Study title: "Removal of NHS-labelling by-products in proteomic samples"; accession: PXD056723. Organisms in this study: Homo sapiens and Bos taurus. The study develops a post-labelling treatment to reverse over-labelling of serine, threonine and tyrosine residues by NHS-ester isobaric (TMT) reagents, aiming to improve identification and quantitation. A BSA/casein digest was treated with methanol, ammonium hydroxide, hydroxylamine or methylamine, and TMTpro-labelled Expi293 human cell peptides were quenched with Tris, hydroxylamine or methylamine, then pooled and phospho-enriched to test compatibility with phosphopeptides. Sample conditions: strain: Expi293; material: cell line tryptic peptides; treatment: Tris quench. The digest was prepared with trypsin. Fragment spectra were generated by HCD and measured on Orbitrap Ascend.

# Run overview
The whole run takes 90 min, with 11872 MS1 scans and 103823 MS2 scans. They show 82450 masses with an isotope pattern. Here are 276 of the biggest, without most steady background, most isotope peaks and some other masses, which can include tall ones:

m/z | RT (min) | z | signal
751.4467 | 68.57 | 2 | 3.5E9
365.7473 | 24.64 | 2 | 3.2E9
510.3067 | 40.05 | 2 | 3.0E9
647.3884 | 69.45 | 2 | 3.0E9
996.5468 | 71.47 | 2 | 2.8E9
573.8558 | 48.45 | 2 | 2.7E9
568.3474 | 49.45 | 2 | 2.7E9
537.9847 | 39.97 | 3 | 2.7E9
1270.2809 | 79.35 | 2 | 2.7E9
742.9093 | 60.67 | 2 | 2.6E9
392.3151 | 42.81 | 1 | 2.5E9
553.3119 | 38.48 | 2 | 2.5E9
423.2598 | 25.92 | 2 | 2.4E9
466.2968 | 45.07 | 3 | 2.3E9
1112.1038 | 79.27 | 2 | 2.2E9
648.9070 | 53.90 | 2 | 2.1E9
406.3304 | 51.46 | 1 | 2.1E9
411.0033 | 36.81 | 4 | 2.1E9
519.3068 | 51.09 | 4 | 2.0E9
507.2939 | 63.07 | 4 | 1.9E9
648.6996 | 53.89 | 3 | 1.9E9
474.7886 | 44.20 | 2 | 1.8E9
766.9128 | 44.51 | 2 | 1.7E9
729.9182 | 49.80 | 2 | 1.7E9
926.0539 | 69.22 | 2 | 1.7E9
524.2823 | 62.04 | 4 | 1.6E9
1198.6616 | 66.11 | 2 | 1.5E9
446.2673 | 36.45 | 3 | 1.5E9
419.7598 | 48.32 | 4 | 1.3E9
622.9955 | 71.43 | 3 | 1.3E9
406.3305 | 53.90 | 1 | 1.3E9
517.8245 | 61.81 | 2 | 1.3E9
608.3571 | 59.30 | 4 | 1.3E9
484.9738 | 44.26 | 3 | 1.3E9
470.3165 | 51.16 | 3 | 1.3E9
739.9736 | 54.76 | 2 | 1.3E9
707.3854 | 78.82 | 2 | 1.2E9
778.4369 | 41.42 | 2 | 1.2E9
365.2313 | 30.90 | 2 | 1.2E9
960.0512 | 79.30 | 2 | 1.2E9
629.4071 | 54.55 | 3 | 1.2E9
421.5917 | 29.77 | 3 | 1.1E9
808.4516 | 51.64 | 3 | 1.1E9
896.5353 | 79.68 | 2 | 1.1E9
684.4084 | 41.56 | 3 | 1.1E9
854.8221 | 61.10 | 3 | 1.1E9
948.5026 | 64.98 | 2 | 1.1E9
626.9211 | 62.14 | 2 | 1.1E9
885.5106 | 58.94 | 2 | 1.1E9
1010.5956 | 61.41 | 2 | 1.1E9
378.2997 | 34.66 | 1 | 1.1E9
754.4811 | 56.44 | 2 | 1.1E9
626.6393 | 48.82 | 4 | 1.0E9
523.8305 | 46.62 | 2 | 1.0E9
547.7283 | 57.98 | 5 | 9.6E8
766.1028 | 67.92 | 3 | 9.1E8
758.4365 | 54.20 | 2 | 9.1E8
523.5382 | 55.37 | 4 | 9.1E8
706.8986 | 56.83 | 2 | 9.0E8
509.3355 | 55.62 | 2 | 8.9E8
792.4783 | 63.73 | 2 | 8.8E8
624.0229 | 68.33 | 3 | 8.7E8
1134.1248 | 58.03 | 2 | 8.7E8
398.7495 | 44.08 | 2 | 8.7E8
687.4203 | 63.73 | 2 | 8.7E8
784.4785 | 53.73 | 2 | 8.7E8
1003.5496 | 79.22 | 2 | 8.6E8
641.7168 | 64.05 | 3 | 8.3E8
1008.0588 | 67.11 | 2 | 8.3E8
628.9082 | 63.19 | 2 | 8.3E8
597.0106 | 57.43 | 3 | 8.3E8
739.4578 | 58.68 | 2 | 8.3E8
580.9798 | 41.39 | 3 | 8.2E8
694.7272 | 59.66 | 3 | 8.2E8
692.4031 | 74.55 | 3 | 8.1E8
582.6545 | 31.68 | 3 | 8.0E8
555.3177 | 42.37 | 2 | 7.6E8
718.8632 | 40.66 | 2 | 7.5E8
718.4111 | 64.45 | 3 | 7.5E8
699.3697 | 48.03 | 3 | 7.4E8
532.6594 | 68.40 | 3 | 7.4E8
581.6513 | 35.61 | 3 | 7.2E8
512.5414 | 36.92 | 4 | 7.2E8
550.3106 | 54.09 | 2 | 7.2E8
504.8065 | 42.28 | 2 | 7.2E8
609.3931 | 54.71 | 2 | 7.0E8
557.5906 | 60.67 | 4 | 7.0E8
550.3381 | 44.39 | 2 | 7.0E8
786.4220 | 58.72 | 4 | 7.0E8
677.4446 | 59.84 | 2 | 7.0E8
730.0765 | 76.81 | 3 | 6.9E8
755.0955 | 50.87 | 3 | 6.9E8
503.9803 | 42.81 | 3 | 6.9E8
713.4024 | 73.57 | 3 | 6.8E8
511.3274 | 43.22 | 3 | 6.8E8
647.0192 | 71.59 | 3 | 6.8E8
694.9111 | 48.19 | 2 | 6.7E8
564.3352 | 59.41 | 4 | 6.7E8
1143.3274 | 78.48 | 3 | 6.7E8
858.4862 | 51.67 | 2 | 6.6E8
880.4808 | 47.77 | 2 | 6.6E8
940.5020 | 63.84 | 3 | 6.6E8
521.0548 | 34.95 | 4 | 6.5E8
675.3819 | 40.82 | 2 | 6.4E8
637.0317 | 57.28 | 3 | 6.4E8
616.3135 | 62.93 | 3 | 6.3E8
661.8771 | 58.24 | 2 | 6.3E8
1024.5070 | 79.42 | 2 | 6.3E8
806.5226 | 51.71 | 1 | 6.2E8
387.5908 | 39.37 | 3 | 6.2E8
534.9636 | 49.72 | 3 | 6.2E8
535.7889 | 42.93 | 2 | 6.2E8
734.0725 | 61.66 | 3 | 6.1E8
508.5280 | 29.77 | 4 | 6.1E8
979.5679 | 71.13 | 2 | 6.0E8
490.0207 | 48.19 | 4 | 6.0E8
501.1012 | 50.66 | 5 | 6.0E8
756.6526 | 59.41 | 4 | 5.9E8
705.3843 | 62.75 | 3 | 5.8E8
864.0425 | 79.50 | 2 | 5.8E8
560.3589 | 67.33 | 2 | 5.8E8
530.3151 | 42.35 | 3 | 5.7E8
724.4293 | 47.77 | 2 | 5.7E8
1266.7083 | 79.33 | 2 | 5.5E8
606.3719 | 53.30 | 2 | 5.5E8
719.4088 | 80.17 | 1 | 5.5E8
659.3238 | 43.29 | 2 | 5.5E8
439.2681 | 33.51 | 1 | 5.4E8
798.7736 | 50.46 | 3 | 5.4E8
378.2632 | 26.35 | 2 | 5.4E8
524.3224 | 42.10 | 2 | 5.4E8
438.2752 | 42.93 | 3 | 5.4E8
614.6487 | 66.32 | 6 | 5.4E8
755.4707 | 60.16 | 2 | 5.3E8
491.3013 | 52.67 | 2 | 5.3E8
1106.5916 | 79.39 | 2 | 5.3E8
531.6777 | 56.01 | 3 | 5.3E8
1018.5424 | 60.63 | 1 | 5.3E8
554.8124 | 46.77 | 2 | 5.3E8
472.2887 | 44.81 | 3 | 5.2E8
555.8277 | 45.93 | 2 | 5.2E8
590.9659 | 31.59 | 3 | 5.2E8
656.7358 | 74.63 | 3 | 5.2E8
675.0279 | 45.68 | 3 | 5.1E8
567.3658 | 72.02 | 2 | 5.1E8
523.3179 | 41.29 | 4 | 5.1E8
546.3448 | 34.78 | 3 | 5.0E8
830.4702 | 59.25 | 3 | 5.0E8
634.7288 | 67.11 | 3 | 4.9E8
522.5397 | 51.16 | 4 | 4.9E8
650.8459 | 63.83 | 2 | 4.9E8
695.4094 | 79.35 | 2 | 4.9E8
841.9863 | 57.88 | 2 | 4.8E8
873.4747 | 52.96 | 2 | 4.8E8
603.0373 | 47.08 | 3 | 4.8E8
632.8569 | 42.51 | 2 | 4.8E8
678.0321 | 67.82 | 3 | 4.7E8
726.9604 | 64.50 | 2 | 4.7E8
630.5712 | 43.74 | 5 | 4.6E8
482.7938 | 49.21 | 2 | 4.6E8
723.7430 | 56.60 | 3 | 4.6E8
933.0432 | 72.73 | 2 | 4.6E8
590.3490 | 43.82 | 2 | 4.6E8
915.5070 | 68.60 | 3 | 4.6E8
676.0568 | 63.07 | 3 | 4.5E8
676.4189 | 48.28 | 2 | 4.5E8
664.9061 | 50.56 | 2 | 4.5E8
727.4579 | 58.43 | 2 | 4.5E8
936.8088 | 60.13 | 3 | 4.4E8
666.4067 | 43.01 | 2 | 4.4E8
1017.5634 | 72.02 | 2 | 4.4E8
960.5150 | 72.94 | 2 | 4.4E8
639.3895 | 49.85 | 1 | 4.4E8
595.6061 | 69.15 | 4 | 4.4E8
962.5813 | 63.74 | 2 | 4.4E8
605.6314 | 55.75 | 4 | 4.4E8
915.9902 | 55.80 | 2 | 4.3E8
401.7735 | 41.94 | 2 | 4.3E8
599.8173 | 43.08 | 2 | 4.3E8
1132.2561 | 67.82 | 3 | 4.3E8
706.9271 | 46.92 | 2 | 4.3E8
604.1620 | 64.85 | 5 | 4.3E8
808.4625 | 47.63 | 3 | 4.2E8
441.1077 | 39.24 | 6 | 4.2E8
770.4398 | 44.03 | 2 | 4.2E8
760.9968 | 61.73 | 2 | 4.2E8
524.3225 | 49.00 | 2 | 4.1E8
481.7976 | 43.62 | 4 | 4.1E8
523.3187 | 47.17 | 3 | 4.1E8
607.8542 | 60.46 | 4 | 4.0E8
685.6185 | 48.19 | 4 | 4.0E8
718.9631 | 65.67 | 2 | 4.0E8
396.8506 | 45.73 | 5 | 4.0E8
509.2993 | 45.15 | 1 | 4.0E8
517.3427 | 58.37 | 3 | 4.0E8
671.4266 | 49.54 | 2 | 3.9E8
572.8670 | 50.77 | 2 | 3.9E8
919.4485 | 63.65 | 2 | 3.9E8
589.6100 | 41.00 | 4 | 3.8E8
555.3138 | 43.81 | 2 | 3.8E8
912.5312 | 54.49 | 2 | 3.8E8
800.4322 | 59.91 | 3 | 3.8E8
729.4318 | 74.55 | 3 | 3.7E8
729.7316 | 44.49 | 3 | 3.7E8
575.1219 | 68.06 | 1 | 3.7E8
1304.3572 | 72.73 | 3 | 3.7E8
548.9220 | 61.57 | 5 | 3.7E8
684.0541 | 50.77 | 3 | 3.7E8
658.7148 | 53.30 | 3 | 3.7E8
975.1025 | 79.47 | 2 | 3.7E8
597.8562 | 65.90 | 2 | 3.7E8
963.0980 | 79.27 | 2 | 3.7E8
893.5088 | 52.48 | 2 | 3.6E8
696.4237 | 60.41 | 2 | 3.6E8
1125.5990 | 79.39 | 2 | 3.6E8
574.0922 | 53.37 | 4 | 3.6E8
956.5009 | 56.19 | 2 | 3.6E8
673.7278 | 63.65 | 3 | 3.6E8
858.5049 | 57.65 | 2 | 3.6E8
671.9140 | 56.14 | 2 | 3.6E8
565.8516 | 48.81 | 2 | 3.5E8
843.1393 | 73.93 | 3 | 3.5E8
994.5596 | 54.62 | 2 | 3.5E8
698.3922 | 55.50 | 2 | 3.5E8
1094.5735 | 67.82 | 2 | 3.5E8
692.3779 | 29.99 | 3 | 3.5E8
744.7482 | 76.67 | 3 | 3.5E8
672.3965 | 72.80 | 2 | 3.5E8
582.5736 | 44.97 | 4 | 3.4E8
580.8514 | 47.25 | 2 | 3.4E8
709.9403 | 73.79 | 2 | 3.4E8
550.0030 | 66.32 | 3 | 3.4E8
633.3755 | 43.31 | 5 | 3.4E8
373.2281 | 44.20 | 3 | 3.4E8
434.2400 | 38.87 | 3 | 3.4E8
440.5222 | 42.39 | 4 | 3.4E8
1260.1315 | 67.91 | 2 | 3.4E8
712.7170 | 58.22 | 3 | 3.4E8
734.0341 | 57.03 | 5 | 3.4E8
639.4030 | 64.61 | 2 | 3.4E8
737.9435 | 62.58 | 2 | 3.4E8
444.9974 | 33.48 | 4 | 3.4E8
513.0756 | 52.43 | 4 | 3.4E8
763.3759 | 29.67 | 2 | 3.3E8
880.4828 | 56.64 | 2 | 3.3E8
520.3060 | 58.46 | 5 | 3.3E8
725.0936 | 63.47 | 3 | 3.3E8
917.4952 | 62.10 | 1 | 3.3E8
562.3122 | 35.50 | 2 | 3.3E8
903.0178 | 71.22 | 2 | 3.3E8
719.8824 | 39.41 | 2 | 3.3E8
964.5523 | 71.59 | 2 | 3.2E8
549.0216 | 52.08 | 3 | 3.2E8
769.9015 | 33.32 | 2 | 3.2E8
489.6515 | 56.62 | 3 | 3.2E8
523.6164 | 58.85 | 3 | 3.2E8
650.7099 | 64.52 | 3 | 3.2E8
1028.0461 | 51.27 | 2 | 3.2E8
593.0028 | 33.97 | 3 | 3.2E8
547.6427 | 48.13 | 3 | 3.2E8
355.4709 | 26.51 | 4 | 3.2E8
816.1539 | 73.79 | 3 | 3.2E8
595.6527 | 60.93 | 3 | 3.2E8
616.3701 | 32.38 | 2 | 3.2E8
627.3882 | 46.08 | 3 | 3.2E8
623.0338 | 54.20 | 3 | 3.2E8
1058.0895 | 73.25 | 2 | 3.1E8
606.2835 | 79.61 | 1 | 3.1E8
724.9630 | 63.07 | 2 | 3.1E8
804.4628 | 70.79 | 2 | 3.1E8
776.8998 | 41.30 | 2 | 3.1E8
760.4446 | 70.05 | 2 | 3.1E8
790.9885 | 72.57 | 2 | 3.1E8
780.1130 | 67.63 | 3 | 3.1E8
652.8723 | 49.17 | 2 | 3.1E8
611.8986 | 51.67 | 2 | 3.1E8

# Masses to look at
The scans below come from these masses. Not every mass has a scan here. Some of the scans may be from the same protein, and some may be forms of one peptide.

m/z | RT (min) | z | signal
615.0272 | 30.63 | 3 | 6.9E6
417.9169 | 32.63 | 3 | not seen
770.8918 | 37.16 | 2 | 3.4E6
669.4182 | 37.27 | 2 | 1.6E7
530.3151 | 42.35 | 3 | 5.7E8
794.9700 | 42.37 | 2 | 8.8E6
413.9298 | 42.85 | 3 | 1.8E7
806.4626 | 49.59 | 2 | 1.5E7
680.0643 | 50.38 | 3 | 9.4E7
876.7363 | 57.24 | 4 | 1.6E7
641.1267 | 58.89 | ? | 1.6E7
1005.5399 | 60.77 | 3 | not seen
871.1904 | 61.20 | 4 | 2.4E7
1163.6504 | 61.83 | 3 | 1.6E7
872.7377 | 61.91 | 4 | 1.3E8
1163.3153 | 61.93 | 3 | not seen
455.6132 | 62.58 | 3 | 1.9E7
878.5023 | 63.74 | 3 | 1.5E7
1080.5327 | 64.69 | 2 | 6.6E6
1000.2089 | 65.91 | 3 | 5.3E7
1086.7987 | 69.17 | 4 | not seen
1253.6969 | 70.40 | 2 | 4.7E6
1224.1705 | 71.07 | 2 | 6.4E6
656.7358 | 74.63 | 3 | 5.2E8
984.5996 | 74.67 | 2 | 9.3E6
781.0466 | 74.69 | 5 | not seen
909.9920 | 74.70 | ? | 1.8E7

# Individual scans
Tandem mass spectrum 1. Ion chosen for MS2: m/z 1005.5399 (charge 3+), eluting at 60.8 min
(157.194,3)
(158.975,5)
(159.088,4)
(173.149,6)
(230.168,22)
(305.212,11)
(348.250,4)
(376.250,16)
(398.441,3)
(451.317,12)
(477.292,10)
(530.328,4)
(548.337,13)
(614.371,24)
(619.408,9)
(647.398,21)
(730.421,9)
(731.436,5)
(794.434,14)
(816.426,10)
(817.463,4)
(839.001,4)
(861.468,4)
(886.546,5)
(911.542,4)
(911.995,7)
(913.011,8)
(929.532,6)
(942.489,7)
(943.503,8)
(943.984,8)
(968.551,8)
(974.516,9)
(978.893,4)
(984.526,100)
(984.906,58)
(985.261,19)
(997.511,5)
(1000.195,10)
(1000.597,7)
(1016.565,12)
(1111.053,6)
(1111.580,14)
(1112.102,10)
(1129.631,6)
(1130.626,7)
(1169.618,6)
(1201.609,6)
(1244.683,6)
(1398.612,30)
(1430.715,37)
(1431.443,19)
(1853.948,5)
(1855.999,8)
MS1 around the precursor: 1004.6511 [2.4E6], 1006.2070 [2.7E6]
Fragment matches: 451.32 -> y1 | 614.37 -> y2 | 816.43 -> y4 | 929.53 -> y5 | 1016.57 -> y6 | 1129.63 -> y7 | 1244.68 -> y8 | 839.00 -> y9(2+) | 376.25 -> b1 | 477.29 -> b2 | 548.34 -> b3 | 647.40 -> b4 | 794.43 -> b5 | 943.50 -> b12(2+) | 530.33 -> b3-18 | 348.25 -> a1 | 619.41 -> a4 | 305.21 -> intact tag | 1130.63 -> y7 isotope
Match: [+304.2071]-ATAVM[+15.9949]PDGQFK[+304.2071]DISLSDYK[+304.2071]
Estimated probability: 0.99
Protein: Peroxiredoxin-1 (PRDX1, Q06830)

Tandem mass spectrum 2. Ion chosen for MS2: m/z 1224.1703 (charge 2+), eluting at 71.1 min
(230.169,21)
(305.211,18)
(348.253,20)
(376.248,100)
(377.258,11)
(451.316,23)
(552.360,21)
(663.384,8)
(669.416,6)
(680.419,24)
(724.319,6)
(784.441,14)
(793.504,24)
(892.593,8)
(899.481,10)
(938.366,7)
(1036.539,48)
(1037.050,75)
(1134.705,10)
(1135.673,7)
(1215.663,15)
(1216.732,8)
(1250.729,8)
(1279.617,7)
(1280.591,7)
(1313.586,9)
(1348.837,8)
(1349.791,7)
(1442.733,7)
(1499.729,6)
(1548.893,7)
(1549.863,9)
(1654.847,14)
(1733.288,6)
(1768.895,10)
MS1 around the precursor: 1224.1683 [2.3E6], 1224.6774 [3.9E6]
Fragment matches: 451.32 -> y1 | 552.36 -> y2 | 680.42 -> y3 | 793.50 -> y4 | 892.59 -> y5 | 1134.71 -> y7 | 1548.89 -> y11 | 1036.54 -> y16(2+) | 376.25 -> b1 | 669.42 -> b4 | 784.44 -> b5 | 899.48 -> b6 | 1654.85 -> b13 | 663.38 -> y3-17 | 348.25 -> a1 | 1215.66 -> parent-17(2+) | 305.21 -> intact tag | 1037.05 -> y16(2+) isotope
Match: [+304.2071]-APPVDDAEVDELVLQTK[+304.2071]
Estimated probability: 0.99
Protein: Tyrosine-protein kinase BAZ1B (BAZ1B, Q9UIG0)

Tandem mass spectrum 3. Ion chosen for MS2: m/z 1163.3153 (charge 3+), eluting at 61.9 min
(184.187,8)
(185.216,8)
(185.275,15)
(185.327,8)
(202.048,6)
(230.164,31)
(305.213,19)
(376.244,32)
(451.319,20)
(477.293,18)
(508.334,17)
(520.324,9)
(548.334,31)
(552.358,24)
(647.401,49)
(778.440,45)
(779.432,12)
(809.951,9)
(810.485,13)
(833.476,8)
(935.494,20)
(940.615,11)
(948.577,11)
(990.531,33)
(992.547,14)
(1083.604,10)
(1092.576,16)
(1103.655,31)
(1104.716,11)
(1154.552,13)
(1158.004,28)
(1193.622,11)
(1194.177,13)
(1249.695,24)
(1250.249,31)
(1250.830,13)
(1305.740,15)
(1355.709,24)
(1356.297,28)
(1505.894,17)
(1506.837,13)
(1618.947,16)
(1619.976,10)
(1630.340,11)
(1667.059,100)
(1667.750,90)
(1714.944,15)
Against scan 1, the neutral mass is about 473.33 Da heavier. Shared peaks include scan 1's b1, b2, b3, b4 and y1.
Fragment matches: 451.32 -> y1 | 508.33 -> y2 | 552.36 -> y4(2+) | 1305.74 -> y6 | 1505.89 -> y8 | 1618.95 -> y9 | 1249.70 -> y14(2+) | 376.24 -> b1 | 477.29 -> b2 | 548.33 -> b3 | 647.40 -> b4 | 778.44 -> b5 | 990.53 -> b7 | 935.49 -> b12(2+) | 1083.60 -> b15-17(2+) | 305.21 -> intact tag
Match: [+304.2071]-ATAVMPDGQFK[+304.2071]DISLSDYK[+304.2071]GK[+304.2071]
Estimated probability: 0.99
Protein: Peroxiredoxin-1 (PRDX1, Q06830)

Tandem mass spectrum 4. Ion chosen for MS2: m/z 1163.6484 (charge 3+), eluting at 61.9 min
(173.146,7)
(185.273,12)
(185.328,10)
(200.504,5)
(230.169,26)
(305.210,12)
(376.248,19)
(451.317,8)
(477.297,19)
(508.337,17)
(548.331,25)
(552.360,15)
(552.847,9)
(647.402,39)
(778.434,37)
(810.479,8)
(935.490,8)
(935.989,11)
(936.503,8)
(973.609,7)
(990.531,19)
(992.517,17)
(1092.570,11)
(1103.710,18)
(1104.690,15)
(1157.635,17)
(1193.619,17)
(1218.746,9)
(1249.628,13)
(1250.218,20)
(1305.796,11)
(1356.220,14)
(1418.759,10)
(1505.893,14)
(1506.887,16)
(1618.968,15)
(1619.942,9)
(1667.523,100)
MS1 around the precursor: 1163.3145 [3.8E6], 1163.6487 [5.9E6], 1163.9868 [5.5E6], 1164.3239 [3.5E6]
Fragment matches: 451.32 -> y1 | 508.34 -> y2 | 1103.71 -> y4 | 552.36 -> y4(2+) | 1218.75 -> y5 | 1505.89 -> y8 | 1618.97 -> y9 | 376.25 -> b1 | 477.30 -> b2 | 548.33 -> b3 | 647.40 -> b4 | 778.43 -> b5 | 990.53 -> b7 | 935.49 -> b12(2+) | 1157.64 -> parent-17(3+) | 935.99 -> b12(2+) isotope | 1506.89 -> y8 isotope
Match: [+304.2071]-ATAVMPDGQFK[+304.2071]DISLSDYK[+304.2071]GK[+304.2071] via the M+1 peak
Estimated probability: 0.70
Also possible: [+304.2071]-ATAVMPDGQ[+0.9840]FK[+304.2071]DISLSDYK[+304.2071]GK[+304.2071] [0.30]
Protein: Peroxiredoxin-1 (PRDX1, Q06830)

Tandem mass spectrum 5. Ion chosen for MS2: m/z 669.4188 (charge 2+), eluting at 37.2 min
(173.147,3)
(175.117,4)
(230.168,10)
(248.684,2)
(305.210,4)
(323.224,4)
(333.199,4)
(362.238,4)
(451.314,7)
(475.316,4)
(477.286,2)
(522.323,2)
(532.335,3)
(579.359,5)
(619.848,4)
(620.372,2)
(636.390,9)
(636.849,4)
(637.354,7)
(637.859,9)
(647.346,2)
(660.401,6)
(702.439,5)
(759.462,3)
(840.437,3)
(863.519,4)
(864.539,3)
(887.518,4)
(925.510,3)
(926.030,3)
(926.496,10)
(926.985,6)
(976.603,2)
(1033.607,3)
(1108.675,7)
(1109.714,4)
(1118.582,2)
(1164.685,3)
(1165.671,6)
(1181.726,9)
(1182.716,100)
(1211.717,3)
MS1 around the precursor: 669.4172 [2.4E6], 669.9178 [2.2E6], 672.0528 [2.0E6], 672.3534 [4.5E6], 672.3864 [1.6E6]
Fragment matches: 451.31 -> y1 | 636.39 -> y3 | 863.52 -> y5 | 976.60 -> y6 | 475.32 -> b2 | 702.44 -> b4 | 759.46 -> b5 | 887.52 -> b6 | 305.21 -> intact tag
Match: [+304.2071]-GILNGQK[+304.2071]
Estimated probability: 0.75
Also possible: anything else [0.25]
Protein: Tyrosine-protein kinase BAZ1B (BAZ1B, Q9UIG0), if the peptide is right

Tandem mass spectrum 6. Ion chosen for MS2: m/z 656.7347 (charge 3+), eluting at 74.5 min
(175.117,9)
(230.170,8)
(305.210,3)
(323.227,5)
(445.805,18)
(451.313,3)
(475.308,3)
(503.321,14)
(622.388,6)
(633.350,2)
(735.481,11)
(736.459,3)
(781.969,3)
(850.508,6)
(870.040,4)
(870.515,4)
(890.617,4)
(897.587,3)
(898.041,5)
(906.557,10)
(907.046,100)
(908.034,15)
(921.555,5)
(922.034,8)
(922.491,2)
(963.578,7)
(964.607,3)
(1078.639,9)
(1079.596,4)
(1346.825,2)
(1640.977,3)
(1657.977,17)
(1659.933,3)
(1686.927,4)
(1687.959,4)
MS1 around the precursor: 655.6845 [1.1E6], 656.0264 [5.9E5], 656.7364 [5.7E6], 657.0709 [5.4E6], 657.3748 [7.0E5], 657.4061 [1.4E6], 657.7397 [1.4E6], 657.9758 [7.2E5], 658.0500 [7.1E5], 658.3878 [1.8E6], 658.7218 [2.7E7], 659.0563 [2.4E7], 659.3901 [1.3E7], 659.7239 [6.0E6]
Fragment matches: 175.12 -> y1 | 890.62 -> y5 | 445.81 -> y5(2+) | 503.32 -> y6(2+) | 1346.83 -> y9 | 622.39 -> b3 | 735.48 -> b4 | 963.58 -> b6
Match: [+304.2071]-GLFIIDDK[+304.2071]GILR
Estimated probability: 0.90
Protein: Peroxiredoxin-1 (PRDX1, Q06830) (or a close relative)

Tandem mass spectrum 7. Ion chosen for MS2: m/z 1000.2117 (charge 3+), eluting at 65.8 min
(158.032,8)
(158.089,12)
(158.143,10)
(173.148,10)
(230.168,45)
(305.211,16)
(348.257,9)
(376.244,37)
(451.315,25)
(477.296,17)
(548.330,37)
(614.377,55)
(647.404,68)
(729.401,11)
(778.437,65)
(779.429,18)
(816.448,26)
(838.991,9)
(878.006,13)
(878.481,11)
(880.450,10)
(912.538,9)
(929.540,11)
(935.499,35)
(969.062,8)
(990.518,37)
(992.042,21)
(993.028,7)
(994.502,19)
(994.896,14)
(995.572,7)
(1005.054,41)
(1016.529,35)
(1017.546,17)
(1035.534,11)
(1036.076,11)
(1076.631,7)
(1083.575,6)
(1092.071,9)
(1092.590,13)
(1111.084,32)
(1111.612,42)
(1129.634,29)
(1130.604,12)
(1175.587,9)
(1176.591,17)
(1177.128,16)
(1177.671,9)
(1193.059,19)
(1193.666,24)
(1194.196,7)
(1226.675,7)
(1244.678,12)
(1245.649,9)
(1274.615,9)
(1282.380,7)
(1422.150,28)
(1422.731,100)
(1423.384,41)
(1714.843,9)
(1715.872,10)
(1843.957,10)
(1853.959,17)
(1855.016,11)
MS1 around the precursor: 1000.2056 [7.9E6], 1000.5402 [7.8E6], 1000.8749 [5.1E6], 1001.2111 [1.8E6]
Against scan 1, the neutral mass is about 15.98 Da lighter. Shared peaks include scan 1's b3, b4, y1, y2, y5, y7, y8 and y9(2+). Shifted by that mass, divided by the ion's charge: scan 1's b5 to 778.44, b12(2+) to 935.50.
Fragment matches: 451.32 -> y1 | 614.38 -> y2 | 729.40 -> y3 | 816.45 -> y4 | 929.54 -> y5 | 1129.63 -> y7 | 1244.68 -> y8 | 838.99 -> y9(2+) | 912.54 -> y10(2+) | 1005.05 -> y12(2+) | 1111.08 -> y14(2+) | 376.24 -> b1 | 477.30 -> b2 | 548.33 -> b3 | 647.40 -> b4 | 778.44 -> b5 | 990.52 -> b7 | 1175.59 -> b9 | 878.01 -> b11(2+) | 935.50 -> b12(2+) | 992.04 -> b13(2+) | 1111.61 -> y7-18 | 1226.68 -> y8-18 | 1083.58 -> b15-17(2+) | 348.26 -> a1 | 305.21 -> intact tag
Match: [+304.2071]-ATAVMPDGQFK[+304.2071]DISLSDYK[+304.2071]
Estimated probability: 0.99
Protein: Peroxiredoxin-1 (PRDX1, Q06830)

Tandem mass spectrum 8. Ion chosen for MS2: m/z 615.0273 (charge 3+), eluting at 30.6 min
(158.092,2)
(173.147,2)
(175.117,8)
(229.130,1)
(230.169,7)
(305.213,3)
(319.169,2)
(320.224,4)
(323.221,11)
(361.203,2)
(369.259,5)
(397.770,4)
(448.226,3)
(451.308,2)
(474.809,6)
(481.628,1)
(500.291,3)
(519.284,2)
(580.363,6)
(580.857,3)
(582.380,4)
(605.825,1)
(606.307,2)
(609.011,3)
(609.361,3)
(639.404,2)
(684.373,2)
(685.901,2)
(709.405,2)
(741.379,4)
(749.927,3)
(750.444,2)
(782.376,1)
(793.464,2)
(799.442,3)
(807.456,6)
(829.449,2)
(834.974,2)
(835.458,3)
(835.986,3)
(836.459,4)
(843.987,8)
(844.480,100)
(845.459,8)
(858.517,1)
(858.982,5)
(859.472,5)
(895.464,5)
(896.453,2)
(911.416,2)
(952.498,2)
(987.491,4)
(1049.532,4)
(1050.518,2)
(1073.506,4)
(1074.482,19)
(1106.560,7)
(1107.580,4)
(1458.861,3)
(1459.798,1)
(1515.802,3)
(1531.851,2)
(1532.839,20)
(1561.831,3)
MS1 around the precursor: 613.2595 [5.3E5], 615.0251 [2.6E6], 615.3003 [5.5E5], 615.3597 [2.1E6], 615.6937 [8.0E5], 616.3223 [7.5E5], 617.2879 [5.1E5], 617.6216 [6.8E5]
Fragment matches: 175.12 -> y1 | 684.37 -> y8 | 741.38 -> y9 | 895.46 -> y11 | 952.50 -> y12 | 1049.53 -> y13 | 1106.56 -> y14 | 369.26 -> b1(2+) | 397.77 -> b2(2+) | 474.81 -> b4(2+) | 580.36 -> b7(2+) | 685.90 -> b10(2+) | 749.93 -> b12(2+) | 834.97 -> b14(2+) | 158.09 -> y1-17 | 229.13 -> y2-17 | 609.01 -> parent-18(3+) | 609.36 -> parent-17(3+) | 305.21 -> intact tag
Match: [+304.2071]-K[+304.2071]GPGPGGPGGAGVAR
Estimated probability: 0.99
Protein: Neurogranin (NRGN, Q92686)

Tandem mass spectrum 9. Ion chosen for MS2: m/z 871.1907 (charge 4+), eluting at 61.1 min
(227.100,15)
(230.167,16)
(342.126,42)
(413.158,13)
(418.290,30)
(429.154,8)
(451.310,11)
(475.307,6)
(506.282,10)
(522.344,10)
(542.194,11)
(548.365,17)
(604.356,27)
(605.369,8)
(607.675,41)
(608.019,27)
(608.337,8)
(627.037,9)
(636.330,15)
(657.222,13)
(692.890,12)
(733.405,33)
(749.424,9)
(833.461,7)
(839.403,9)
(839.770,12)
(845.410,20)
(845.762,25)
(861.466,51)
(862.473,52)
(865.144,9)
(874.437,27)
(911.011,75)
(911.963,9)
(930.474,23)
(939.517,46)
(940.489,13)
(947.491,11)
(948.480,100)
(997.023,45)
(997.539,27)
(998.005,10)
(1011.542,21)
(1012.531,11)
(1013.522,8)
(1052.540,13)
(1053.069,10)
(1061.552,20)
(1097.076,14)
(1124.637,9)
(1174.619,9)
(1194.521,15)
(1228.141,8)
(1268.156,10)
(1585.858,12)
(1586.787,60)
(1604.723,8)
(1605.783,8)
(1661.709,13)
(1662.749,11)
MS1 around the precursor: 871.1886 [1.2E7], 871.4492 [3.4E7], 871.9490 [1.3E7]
Fragment matches: 451.31 -> y1 | 522.34 -> y2 | 1011.54 -> y7 | 506.28 -> y7(2+) | 1124.64 -> y8 | 692.89 -> y10(2+) | 862.47 -> y13(2+) | 911.01 -> y14(2+) | 607.68 -> y14(3+) | 939.52 -> y15(2+) | 997.02 -> y16(2+) | 1061.55 -> y17(2+) | 1097.08 -> y18(2+) | 845.41 -> y21(3+) | 874.44 -> y22(3+) | 418.29 -> b1 | 475.31 -> b2 | 604.36 -> b3 | 733.41 -> b4 | 861.47 -> b5 | 948.48 -> b6 | 1604.72 -> b12 | 1661.71 -> b13 | 1052.54 -> y17-18(2+) | 930.47 -> b6-18 | 833.46 -> a5 | 227.10 -> PE internal | 342.13 -> PED internal | 429.15 -> SPED internal
Match: [+304.2071]-IGEEQSPEDAEDGPPELLFIHGGHTAK[+304.2071]
Estimated probability: 0.90
Protein: Histone-binding protein RBBP4 (RBBP4, Q09028)

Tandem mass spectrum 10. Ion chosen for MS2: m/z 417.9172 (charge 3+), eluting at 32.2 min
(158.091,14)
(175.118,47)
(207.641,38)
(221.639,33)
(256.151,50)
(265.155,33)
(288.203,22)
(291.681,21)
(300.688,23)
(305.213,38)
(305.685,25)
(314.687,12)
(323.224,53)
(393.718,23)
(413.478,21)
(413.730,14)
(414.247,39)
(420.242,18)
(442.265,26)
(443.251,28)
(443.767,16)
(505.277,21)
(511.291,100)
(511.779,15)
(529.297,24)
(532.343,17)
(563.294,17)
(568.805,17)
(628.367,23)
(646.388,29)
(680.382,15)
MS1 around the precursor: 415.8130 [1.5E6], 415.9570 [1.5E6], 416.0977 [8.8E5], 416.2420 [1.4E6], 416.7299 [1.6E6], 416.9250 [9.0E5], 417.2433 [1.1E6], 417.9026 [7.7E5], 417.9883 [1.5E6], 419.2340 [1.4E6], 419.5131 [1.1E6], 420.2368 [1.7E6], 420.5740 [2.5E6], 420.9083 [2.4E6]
Fragment matches: 175.12 -> y1 | 414.25 -> y4 | 511.29 -> y5 | 256.15 -> y5(2+) | 442.27 -> b1 | 221.64 -> b1(2+) | 529.30 -> b2 | 265.16 -> b2(2+) | 628.37 -> b3 | 314.69 -> b3(2+) | 158.09 -> y1-17 | 305.69 -> b3-18(2+) | 305.21 -> intact tag
Match: [+304.2071]-HSVIPPAAR
Estimated probability: 0.99
Protein: Tyrosine-protein kinase BAZ1B (BAZ1B, Q9UIG0)

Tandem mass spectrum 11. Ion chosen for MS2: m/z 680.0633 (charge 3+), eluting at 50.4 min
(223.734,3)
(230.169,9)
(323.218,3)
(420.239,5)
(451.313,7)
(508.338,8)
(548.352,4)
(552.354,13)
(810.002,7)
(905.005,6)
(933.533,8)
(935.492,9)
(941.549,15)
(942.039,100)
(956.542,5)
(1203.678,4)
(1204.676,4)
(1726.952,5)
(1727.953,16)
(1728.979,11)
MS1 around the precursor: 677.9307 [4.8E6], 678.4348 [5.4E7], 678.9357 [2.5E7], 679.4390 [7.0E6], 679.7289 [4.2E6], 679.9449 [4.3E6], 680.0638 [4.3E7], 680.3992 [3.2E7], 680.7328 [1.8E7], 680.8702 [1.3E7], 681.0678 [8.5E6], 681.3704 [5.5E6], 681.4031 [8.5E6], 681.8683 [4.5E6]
Relative to scan 3, the neutral mass is about 1449.76 Da lighter. Recurring here: that scan's y1, y2 and y4(2+).
Fragment matches: 451.31 -> y1 | 508.34 -> y2 | 552.35 -> y4(2+) | 420.24 -> b1 | 935.49 -> b6
Match: [+304.2071]-DISLSDYK[+304.2071]GK[+304.2071]
Estimated probability: 0.90
Protein: Peroxiredoxin-1 (PRDX1, Q06830)

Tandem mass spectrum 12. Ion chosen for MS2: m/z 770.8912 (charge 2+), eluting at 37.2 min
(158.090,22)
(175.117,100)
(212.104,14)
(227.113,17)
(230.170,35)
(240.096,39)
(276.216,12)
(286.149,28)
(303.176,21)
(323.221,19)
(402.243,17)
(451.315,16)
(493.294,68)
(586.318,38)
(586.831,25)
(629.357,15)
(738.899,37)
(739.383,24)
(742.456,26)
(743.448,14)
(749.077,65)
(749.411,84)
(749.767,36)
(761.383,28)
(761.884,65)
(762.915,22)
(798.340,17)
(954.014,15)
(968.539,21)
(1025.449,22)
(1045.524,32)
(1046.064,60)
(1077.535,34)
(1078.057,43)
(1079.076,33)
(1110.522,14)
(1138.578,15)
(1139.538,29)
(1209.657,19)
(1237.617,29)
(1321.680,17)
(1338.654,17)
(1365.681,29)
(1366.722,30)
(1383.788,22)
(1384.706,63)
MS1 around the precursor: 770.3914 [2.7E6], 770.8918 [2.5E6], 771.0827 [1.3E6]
Fragment matches: -
Match: no confident match

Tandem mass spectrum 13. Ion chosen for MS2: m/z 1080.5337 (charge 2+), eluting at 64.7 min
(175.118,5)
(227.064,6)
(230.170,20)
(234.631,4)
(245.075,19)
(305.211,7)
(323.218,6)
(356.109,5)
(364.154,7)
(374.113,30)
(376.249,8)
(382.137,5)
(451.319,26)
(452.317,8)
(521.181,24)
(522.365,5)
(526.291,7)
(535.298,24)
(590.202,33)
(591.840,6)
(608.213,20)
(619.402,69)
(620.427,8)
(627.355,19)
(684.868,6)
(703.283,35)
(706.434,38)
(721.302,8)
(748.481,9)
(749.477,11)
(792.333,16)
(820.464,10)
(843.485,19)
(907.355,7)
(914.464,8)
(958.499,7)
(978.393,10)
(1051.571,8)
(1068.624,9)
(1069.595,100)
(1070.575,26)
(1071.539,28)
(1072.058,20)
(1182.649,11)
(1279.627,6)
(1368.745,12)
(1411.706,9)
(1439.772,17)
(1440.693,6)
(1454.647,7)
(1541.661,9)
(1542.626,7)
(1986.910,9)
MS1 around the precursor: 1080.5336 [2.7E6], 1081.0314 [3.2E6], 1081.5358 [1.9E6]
Fragment matches: 451.32 -> y1 | 619.40 -> y3 | 706.43 -> y4 | 843.49 -> y5 | 1069.60 -> y7 | 1182.65 -> y8 | 591.84 -> y8(2+) | 627.36 -> y9(2+) | 1368.75 -> y10 | 684.87 -> y10(2+) | 1439.77 -> y11 | 958.50 -> y15(2+) | 245.08 -> b2 | 374.11 -> b3 | 521.18 -> b4 | 608.21 -> b5 | 721.30 -> b6 | 792.33 -> b7 | 907.36 -> b8 | 978.39 -> b9 | 1454.65 -> b13 | 1541.66 -> b14 | 1051.57 -> y7-18 | 227.06 -> b2-18 | 356.11 -> b3-18 | 590.20 -> b5-18 | 703.28 -> b6-18 | 1071.54 -> parent-18(2+) | 305.21 -> intact tag
Match: [+42.0106]-SDEFSLADALPEHSPAK[+304.2071]
Estimated probability: 0.99
Protein: MAPK-interacting and spindle-stabilizing protein-like (MAPK1IP1L, Q8NDC0)

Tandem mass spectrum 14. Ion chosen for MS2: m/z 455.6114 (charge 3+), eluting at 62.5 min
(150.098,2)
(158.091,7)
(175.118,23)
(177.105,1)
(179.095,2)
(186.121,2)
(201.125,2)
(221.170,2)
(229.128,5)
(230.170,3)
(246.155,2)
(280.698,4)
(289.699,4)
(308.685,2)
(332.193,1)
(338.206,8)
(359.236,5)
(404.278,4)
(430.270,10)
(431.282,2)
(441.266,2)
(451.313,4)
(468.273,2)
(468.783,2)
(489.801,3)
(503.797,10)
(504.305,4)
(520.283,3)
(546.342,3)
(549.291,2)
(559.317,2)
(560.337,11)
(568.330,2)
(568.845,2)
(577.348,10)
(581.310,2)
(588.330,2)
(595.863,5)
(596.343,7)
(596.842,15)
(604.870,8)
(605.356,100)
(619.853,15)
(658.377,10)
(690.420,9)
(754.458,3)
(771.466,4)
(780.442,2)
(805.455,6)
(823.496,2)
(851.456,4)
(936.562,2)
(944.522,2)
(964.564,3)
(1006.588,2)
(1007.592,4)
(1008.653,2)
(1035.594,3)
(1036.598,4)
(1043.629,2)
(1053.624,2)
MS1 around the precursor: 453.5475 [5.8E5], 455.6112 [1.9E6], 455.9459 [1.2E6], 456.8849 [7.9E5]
Fragment matches: 175.12 -> y1 | 246.16 -> y2 | 359.24 -> y3 | 430.27 -> y4 | 577.35 -> y5 | 690.42 -> y6 | 805.46 -> y7 | 404.28 -> b1 | 280.70 -> b2(2+) | 338.21 -> b3(2+) | 468.27 -> b5(2+) | 1006.59 -> b6 | 503.80 -> b6(2+) | 560.34 -> b7(2+) | 595.86 -> b8(2+) | 158.09 -> y1-17 | 229.13 -> y2-17 | 944.52 -> y8-17 | 658.38 -> b3-17 | 771.47 -> b4-17 | 332.19 -> LFA internal
Match: [+304.2071]-VRDLFALAR
Estimated probability: 0.99
Protein: Mitochondrial inner membrane m-AAA protease component AFG3L2 (AFG3L2, Q9Y4W6)

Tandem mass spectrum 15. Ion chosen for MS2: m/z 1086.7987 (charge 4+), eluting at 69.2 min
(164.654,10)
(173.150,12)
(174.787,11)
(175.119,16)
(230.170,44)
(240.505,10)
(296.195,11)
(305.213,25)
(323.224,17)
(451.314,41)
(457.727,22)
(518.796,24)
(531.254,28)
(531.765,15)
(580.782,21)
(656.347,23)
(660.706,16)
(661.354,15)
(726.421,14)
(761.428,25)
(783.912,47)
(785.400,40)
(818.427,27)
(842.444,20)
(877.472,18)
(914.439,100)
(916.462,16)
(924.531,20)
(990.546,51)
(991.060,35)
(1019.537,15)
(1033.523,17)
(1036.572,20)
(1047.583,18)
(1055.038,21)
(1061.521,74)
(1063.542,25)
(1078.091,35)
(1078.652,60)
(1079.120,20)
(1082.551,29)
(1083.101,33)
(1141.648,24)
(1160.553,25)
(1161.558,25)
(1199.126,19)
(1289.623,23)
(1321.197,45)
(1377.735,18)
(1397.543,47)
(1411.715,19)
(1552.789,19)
Fragment matches: 175.12 -> y1 | 1036.57 -> y5 | 518.80 -> y5(2+) | 990.55 -> y11(2+) | 660.71 -> y11(3+) | 842.44 -> y16(3+) | 656.35 -> b3 | 785.40 -> b4 | 914.44 -> b5 | 1061.52 -> b6 | 1289.62 -> b8 | 1082.55 -> parent-17(4+) | 305.21 -> intact tag
Match: [+304.2071]-STYEEFVEGTGSLDEDTSLPEGLK[+304.2071]DWNK[+304.2071]ER
Estimated probability: 0.90
Protein: Mitochondrial inner membrane m-AAA protease component AFG3L2 (AFG3L2, Q9Y4W6)

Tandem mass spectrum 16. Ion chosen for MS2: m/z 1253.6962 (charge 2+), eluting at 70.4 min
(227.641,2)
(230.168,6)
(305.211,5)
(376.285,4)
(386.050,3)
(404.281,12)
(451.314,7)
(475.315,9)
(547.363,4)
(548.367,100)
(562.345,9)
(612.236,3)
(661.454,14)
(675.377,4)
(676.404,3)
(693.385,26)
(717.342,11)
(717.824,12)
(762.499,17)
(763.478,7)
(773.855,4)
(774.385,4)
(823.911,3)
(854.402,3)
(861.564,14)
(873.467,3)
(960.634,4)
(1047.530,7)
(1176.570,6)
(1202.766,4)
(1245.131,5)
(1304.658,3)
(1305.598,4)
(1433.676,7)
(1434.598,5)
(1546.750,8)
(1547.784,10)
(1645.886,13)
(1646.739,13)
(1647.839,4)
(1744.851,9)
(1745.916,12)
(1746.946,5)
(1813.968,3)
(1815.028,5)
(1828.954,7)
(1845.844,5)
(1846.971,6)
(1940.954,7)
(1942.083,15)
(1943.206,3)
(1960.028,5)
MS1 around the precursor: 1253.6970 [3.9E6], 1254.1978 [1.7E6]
Fragment matches: 451.31 -> y1 | 548.37 -> y2 | 661.45 -> y3 | 762.50 -> y4 | 861.56 -> y5 | 960.63 -> y6 | 1202.77 -> y8 | 1813.97 -> y13 | 404.28 -> b1 | 475.32 -> b2 | 562.35 -> b3 | 693.39 -> b4 | 1047.53 -> b7 | 1176.57 -> b8 | 1304.66 -> b9 | 1433.68 -> b10 | 1546.75 -> b11 | 675.38 -> b4-18 | 1828.95 -> b14-17 | 376.29 -> a1 | 305.21 -> intact tag
Match: [+304.2071]-VASMPQEEQELVVTIPK[+304.2071]
Estimated probability: 0.99
Protein: Bromodomain-containing protein 2 (BRD2, P25440)

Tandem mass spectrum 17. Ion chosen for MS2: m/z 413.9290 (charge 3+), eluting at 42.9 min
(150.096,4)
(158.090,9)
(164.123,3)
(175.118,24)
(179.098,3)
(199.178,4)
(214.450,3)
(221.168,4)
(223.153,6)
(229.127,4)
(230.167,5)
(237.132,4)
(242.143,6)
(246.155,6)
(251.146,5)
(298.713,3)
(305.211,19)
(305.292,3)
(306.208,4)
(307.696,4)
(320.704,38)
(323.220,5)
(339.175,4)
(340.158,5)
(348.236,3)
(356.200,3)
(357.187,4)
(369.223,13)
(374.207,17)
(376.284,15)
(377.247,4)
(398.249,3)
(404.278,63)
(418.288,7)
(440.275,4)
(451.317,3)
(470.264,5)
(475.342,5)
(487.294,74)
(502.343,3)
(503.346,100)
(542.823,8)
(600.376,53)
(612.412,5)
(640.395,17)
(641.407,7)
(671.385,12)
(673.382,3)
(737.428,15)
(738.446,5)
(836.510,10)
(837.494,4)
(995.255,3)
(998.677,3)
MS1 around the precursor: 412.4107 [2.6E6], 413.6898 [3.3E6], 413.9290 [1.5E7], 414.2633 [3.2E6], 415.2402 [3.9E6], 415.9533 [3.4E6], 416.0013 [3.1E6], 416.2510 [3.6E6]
Fragment matches: 175.12 -> y1 | 246.16 -> y2 | 374.21 -> y3 | 487.29 -> y4 | 600.38 -> y5 | 737.43 -> y6 | 369.22 -> y6(2+) | 836.51 -> y7 | 404.28 -> b1 | 503.35 -> b2 | 640.40 -> b3 | 320.70 -> b3(2+) | 377.25 -> b4(2+) | 158.09 -> y1-17 | 229.13 -> y2-17 | 356.20 -> y3-18 | 357.19 -> y3-17 | 179.10 -> y3-17(2+) | 470.26 -> y4-17 | 376.28 -> a1 | 612.41 -> a3 | 223.15 -> HI-28 internal | 237.13 -> VH internal | 251.15 -> HI internal | 305.21 -> intact tag
Match: [+304.2071]-VVHIIQAR
Estimated probability: 0.99
Protein: Bromodomain-containing protein 2 (BRD2, P25440)

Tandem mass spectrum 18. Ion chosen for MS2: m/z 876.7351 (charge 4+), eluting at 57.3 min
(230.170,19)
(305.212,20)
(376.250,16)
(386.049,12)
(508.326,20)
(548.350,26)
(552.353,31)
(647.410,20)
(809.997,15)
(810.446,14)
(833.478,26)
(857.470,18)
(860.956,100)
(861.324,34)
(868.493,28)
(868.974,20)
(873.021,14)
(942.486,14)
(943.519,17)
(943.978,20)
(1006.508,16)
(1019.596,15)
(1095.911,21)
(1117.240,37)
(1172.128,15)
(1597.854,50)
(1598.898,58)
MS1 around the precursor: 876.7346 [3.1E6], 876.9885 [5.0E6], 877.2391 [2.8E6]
Relative to scan 3, this peptide measures about 15.99 Da heavier. The peaks in common include scan 3's b1, b4 and y4(2+). Shifted by that mass: scan 3's b7 to 1006.51.
Fragment matches: 552.35 -> y4(2+) | 810.00 -> y9(2+) | 833.48 -> y14(3+) | 376.25 -> b1 | 647.41 -> b4 | 1006.51 -> b7 | 943.52 -> b12(2+) | 305.21 -> intact tag
Match: [+304.2071]-ATAVM[+15.9949]PDGQFK[+304.2071]DISLSDYK[+304.2071]GK[+304.2071]
Estimated probability: 0.90
Protein: Peroxiredoxin-1 (PRDX1, Q06830)

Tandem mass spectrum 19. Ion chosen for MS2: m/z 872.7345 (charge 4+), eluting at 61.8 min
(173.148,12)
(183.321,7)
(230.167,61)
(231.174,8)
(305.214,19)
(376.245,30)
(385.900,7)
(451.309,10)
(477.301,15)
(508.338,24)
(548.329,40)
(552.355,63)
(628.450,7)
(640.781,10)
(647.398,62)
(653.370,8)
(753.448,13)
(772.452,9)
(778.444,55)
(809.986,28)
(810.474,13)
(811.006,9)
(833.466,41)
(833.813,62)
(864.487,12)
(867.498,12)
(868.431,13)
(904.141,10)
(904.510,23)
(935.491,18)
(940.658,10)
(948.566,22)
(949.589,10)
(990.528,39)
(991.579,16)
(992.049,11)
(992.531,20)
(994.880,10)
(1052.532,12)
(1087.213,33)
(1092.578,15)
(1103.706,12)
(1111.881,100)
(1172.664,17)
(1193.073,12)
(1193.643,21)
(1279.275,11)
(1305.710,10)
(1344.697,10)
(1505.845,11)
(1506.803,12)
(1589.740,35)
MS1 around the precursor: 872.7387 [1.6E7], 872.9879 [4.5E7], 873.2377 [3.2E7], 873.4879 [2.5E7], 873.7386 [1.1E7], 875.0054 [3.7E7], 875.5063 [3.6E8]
Same neutral mass as scan 3, at another charge and at about the same time. Shared peaks include scan 3's b2, b3, b4, b5, b7, b12(2+), y2 and y4(2+).
Fragment matches: 508.34 -> y2 | 940.66 -> y3 | 1103.71 -> y4 | 552.36 -> y4(2+) | 753.45 -> y8(2+) | 809.99 -> y9(2+) | 867.50 -> y10(2+) | 376.25 -> b1 | 477.30 -> b2 | 548.33 -> b3 | 647.40 -> b4 | 778.44 -> b5 | 990.53 -> b7 | 935.49 -> b12(2+) | 992.05 -> b13(2+) | 305.21 -> intact tag
Match: [+304.2071]-ATAVMPDGQFK[+304.2071]DISLSDYK[+304.2071]GK[+304.2071]
Estimated probability: 0.99
Protein: Peroxiredoxin-1 (PRDX1, Q06830)

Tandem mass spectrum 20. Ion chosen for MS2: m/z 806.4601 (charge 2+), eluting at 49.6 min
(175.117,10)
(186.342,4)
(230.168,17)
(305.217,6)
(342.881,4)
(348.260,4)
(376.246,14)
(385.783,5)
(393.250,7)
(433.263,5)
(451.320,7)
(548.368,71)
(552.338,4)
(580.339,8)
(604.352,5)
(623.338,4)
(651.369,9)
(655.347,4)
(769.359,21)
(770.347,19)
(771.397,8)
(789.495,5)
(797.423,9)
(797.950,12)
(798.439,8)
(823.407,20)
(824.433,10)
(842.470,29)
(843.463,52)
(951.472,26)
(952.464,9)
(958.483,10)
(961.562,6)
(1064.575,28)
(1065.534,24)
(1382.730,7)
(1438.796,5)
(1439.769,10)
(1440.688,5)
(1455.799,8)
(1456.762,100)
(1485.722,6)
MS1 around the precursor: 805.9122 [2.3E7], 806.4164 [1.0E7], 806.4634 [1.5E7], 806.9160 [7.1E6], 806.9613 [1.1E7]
Fragment matches: 451.32 -> y1 | 548.37 -> y2 | 789.50 -> y4 | 961.56 -> y6 | 376.25 -> b1 | 433.26 -> b2 | 580.34 -> b3 | 651.37 -> b4 | 823.41 -> b6 | 951.47 -> b7 | 1064.58 -> b8 | 348.26 -> a1 | 552.34 -> a3 | 797.95 -> parent-17(2+)
Match: [+304.2071]-AGFAGDQIPK[+304.2071]
Estimated probability: 0.99
Protein: Alpha-centractin (ACTR1A, P61163) (or a close relative)

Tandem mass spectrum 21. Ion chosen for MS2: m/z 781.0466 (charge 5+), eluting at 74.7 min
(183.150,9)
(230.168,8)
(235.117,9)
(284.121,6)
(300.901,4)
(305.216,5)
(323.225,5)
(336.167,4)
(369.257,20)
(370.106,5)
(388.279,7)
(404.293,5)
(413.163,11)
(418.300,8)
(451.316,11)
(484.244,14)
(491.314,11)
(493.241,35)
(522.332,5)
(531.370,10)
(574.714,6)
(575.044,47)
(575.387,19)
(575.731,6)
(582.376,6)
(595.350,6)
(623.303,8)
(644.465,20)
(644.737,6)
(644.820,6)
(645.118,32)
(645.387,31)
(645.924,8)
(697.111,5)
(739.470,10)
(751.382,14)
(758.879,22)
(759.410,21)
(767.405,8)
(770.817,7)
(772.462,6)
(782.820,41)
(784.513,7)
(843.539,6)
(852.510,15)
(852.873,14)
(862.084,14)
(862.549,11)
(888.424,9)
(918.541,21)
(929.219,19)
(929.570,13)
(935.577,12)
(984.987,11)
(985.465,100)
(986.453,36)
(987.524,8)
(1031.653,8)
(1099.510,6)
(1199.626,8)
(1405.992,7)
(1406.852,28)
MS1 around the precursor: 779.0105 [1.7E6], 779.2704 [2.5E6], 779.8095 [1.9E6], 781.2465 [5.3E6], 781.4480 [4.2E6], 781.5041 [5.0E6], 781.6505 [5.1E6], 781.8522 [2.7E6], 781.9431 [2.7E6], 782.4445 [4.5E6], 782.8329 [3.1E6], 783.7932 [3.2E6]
Fragment matches: 751.38 -> y6 | 888.42 -> y7 | 985.47 -> y8 | 493.24 -> y8(2+) | 1199.63 -> y10 | 984.99 -> y17(2+) | 369.26 -> b1(2+) | 491.31 -> b3(2+) | 645.92 -> b6(2+) | 862.08 -> b7(2+) | 575.04 -> b7(3+) | 739.47 -> b12(3+) | 852.51 -> b15(3+) | 484.24 -> y8-18(2+) | 284.12 -> PGE internal | 413.16 -> PGEE internal
Match: [+304.2071]-K[+304.2071]PFPLVK[+304.2071]PLPGEEPLFTIPHTQEAFR
Estimated probability: 0.90
Protein: Tyrosine-protein kinase BAZ1B (BAZ1B, Q9UIG0)

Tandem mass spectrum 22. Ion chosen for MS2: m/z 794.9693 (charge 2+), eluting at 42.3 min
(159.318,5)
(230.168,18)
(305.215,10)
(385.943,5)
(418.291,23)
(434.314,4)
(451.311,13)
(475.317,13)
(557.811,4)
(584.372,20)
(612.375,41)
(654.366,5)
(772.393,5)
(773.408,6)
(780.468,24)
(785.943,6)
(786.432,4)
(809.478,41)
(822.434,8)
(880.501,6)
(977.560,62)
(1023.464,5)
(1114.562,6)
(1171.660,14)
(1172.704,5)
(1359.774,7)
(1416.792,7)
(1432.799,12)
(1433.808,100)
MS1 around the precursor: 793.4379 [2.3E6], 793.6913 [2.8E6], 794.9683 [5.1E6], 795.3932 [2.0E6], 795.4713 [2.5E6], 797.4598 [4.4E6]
Fragment matches: 451.31 -> y1 | 809.48 -> y4 | 880.50 -> y5 | 977.56 -> y6 | 557.81 -> y7(2+) | 1171.66 -> y8 | 418.29 -> b1 | 475.32 -> b2 | 612.38 -> b3 | 780.47 -> b5 | 584.37 -> a3 | 305.22 -> intact tag
Match: [+304.2071]-IGHPAPNFK[+304.2071]
Estimated probability: 0.99
Protein: Peroxiredoxin-1 (PRDX1, Q06830)

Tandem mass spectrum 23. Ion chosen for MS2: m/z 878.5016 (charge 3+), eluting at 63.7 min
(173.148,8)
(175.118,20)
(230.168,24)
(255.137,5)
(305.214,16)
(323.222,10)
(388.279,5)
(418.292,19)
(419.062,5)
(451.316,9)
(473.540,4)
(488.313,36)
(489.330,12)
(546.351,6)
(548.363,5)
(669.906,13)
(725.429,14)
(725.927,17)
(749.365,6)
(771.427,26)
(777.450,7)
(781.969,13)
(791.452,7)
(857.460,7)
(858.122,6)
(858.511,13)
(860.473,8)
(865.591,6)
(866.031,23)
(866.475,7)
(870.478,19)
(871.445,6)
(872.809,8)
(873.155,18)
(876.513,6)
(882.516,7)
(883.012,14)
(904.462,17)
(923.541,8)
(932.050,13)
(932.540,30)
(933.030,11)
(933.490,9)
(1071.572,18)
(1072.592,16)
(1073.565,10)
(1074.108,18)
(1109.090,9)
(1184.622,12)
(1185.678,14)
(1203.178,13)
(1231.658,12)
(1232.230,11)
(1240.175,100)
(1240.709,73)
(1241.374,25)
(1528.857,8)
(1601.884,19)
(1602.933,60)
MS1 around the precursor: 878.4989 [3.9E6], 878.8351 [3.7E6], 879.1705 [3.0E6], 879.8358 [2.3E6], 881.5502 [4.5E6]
Fragment matches: 175.12 -> y1 | 488.31 -> y4 | 771.43 -> y7 | 1071.57 -> y10 | 418.29 -> b1 | 546.35 -> b2 | 904.46 -> b5 | 725.43 -> b7(2+) | 781.97 -> b8(2+) | 882.52 -> b10(2+) | 932.05 -> b11(2+) | 923.54 -> b11-17(2+) | 305.21 -> intact tag | 725.93 -> b7(2+) isotope | 883.01 -> b10(2+) isotope
Match: [+304.2071]-LQNEDK[+304.2071]IISNVPADSLIR
Estimated probability: 0.99
Protein: Tyrosine-protein kinase BAZ1B (BAZ1B, Q9UIG0)

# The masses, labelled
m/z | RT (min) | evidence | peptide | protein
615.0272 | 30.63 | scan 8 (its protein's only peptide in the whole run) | [+304.2071]-K[+304.2071]GPGPGGPGGAGVAR | NRGN (rests on one peptide)
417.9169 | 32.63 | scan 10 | [+304.2071]-HSVIPPAAR | BAZ1B
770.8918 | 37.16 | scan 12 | not assigned | -
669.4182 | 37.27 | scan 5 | [+304.2071]-GILNGQK[+304.2071] (uncertain) | BAZ1B, if the peptide is right
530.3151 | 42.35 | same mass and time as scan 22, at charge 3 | [+304.2071]-IGHPAPNFK[+304.2071] | PRDX1
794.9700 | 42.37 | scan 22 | [+304.2071]-IGHPAPNFK[+304.2071] | PRDX1
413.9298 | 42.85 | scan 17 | [+304.2071]-VVHIIQAR | BRD2
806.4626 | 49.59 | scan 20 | [+304.2071]-AGFAGDQIPK[+304.2071] | ACTR1A (or a close relative)
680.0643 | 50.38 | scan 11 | [+304.2071]-DISLSDYK[+304.2071]GK[+304.2071] | PRDX1
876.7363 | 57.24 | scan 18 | [+304.2071]-ATAVM[+15.9949]PDGQFK[+304.2071]DISLSDYK[+304.2071]GK[+304.2071] | PRDX1
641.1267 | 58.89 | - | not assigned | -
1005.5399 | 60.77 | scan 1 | [+304.2071]-ATAVM[+15.9949]PDGQFK[+304.2071]DISLSDYK[+304.2071] | PRDX1
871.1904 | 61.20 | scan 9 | [+304.2071]-IGEEQSPEDAEDGPPELLFIHGGHTAK[+304.2071] | RBBP4
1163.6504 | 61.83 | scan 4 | [+304.2071]-ATAVMPDGQFK[+304.2071]DISLSDYK[+304.2071]GK[+304.2071] via the M+1 peak (uncertain) | PRDX1
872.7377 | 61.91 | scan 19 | [+304.2071]-ATAVMPDGQFK[+304.2071]DISLSDYK[+304.2071]GK[+304.2071] | PRDX1
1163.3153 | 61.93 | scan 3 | [+304.2071]-ATAVMPDGQFK[+304.2071]DISLSDYK[+304.2071]GK[+304.2071] | PRDX1
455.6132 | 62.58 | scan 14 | [+304.2071]-VRDLFALAR | AFG3L2
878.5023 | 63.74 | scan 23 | [+304.2071]-LQNEDK[+304.2071]IISNVPADSLIR | BAZ1B
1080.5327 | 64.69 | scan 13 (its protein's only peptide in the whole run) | [+42.0106]-SDEFSLADALPEHSPAK[+304.2071] | MAPK1IP1L (rests on one peptide)
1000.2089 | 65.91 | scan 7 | [+304.2071]-ATAVMPDGQFK[+304.2071]DISLSDYK[+304.2071] | PRDX1
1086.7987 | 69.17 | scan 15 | [+304.2071]-STYEEFVEGTGSLDEDTSLPEGLK[+304.2071]DWNK[+304.2071]ER | AFG3L2
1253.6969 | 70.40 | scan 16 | [+304.2071]-VASMPQEEQELVVTIPK[+304.2071] | BRD2
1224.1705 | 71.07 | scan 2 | [+304.2071]-APPVDDAEVDELVLQTK[+304.2071] | BAZ1B
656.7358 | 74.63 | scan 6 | [+304.2071]-GLFIIDDK[+304.2071]GILR | PRDX1 (or a close relative)
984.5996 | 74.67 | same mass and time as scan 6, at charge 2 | [+304.2071]-GLFIIDDK[+304.2071]GILR | PRDX1 (or a close relative)
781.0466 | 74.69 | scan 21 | [+304.2071]-K[+304.2071]PFPLVK[+304.2071]PLPGEEPLFTIPHTQEAFR | BAZ1B
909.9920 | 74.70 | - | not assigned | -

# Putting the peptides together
- Scans 1, 3, 4, 6, 7, 11, 18, 19 and 22: 5 peptides of Peroxiredoxin-1 (PRDX1, Q06830). These scans cover residues 8-37 and 129-140 of its 199 residues. 1 of the peptides could also come from a close relative.
- Scans 2, 10, 21 and 23: 4 peptides of Tyrosine-protein kinase BAZ1B (BAZ1B, Q9UIG0). These scans cover residues 8-33, 226-243, 1292-1300 and 1319-1335 of its 1483 residues. Scan 5 may belong here too.
- Scans 14 and 15: 2 peptides of Mitochondrial inner membrane m-AAA protease component AFG3L2 (AFG3L2, Q9Y4W6). These scans cover residues 389-397 and 754-783 of its 797 residues.
- Scans 16 and 17: 2 peptides of Bromodomain-containing protein 2 (BRD2, P25440). These scans cover residues 177-193 and 665-672 of its 801 residues.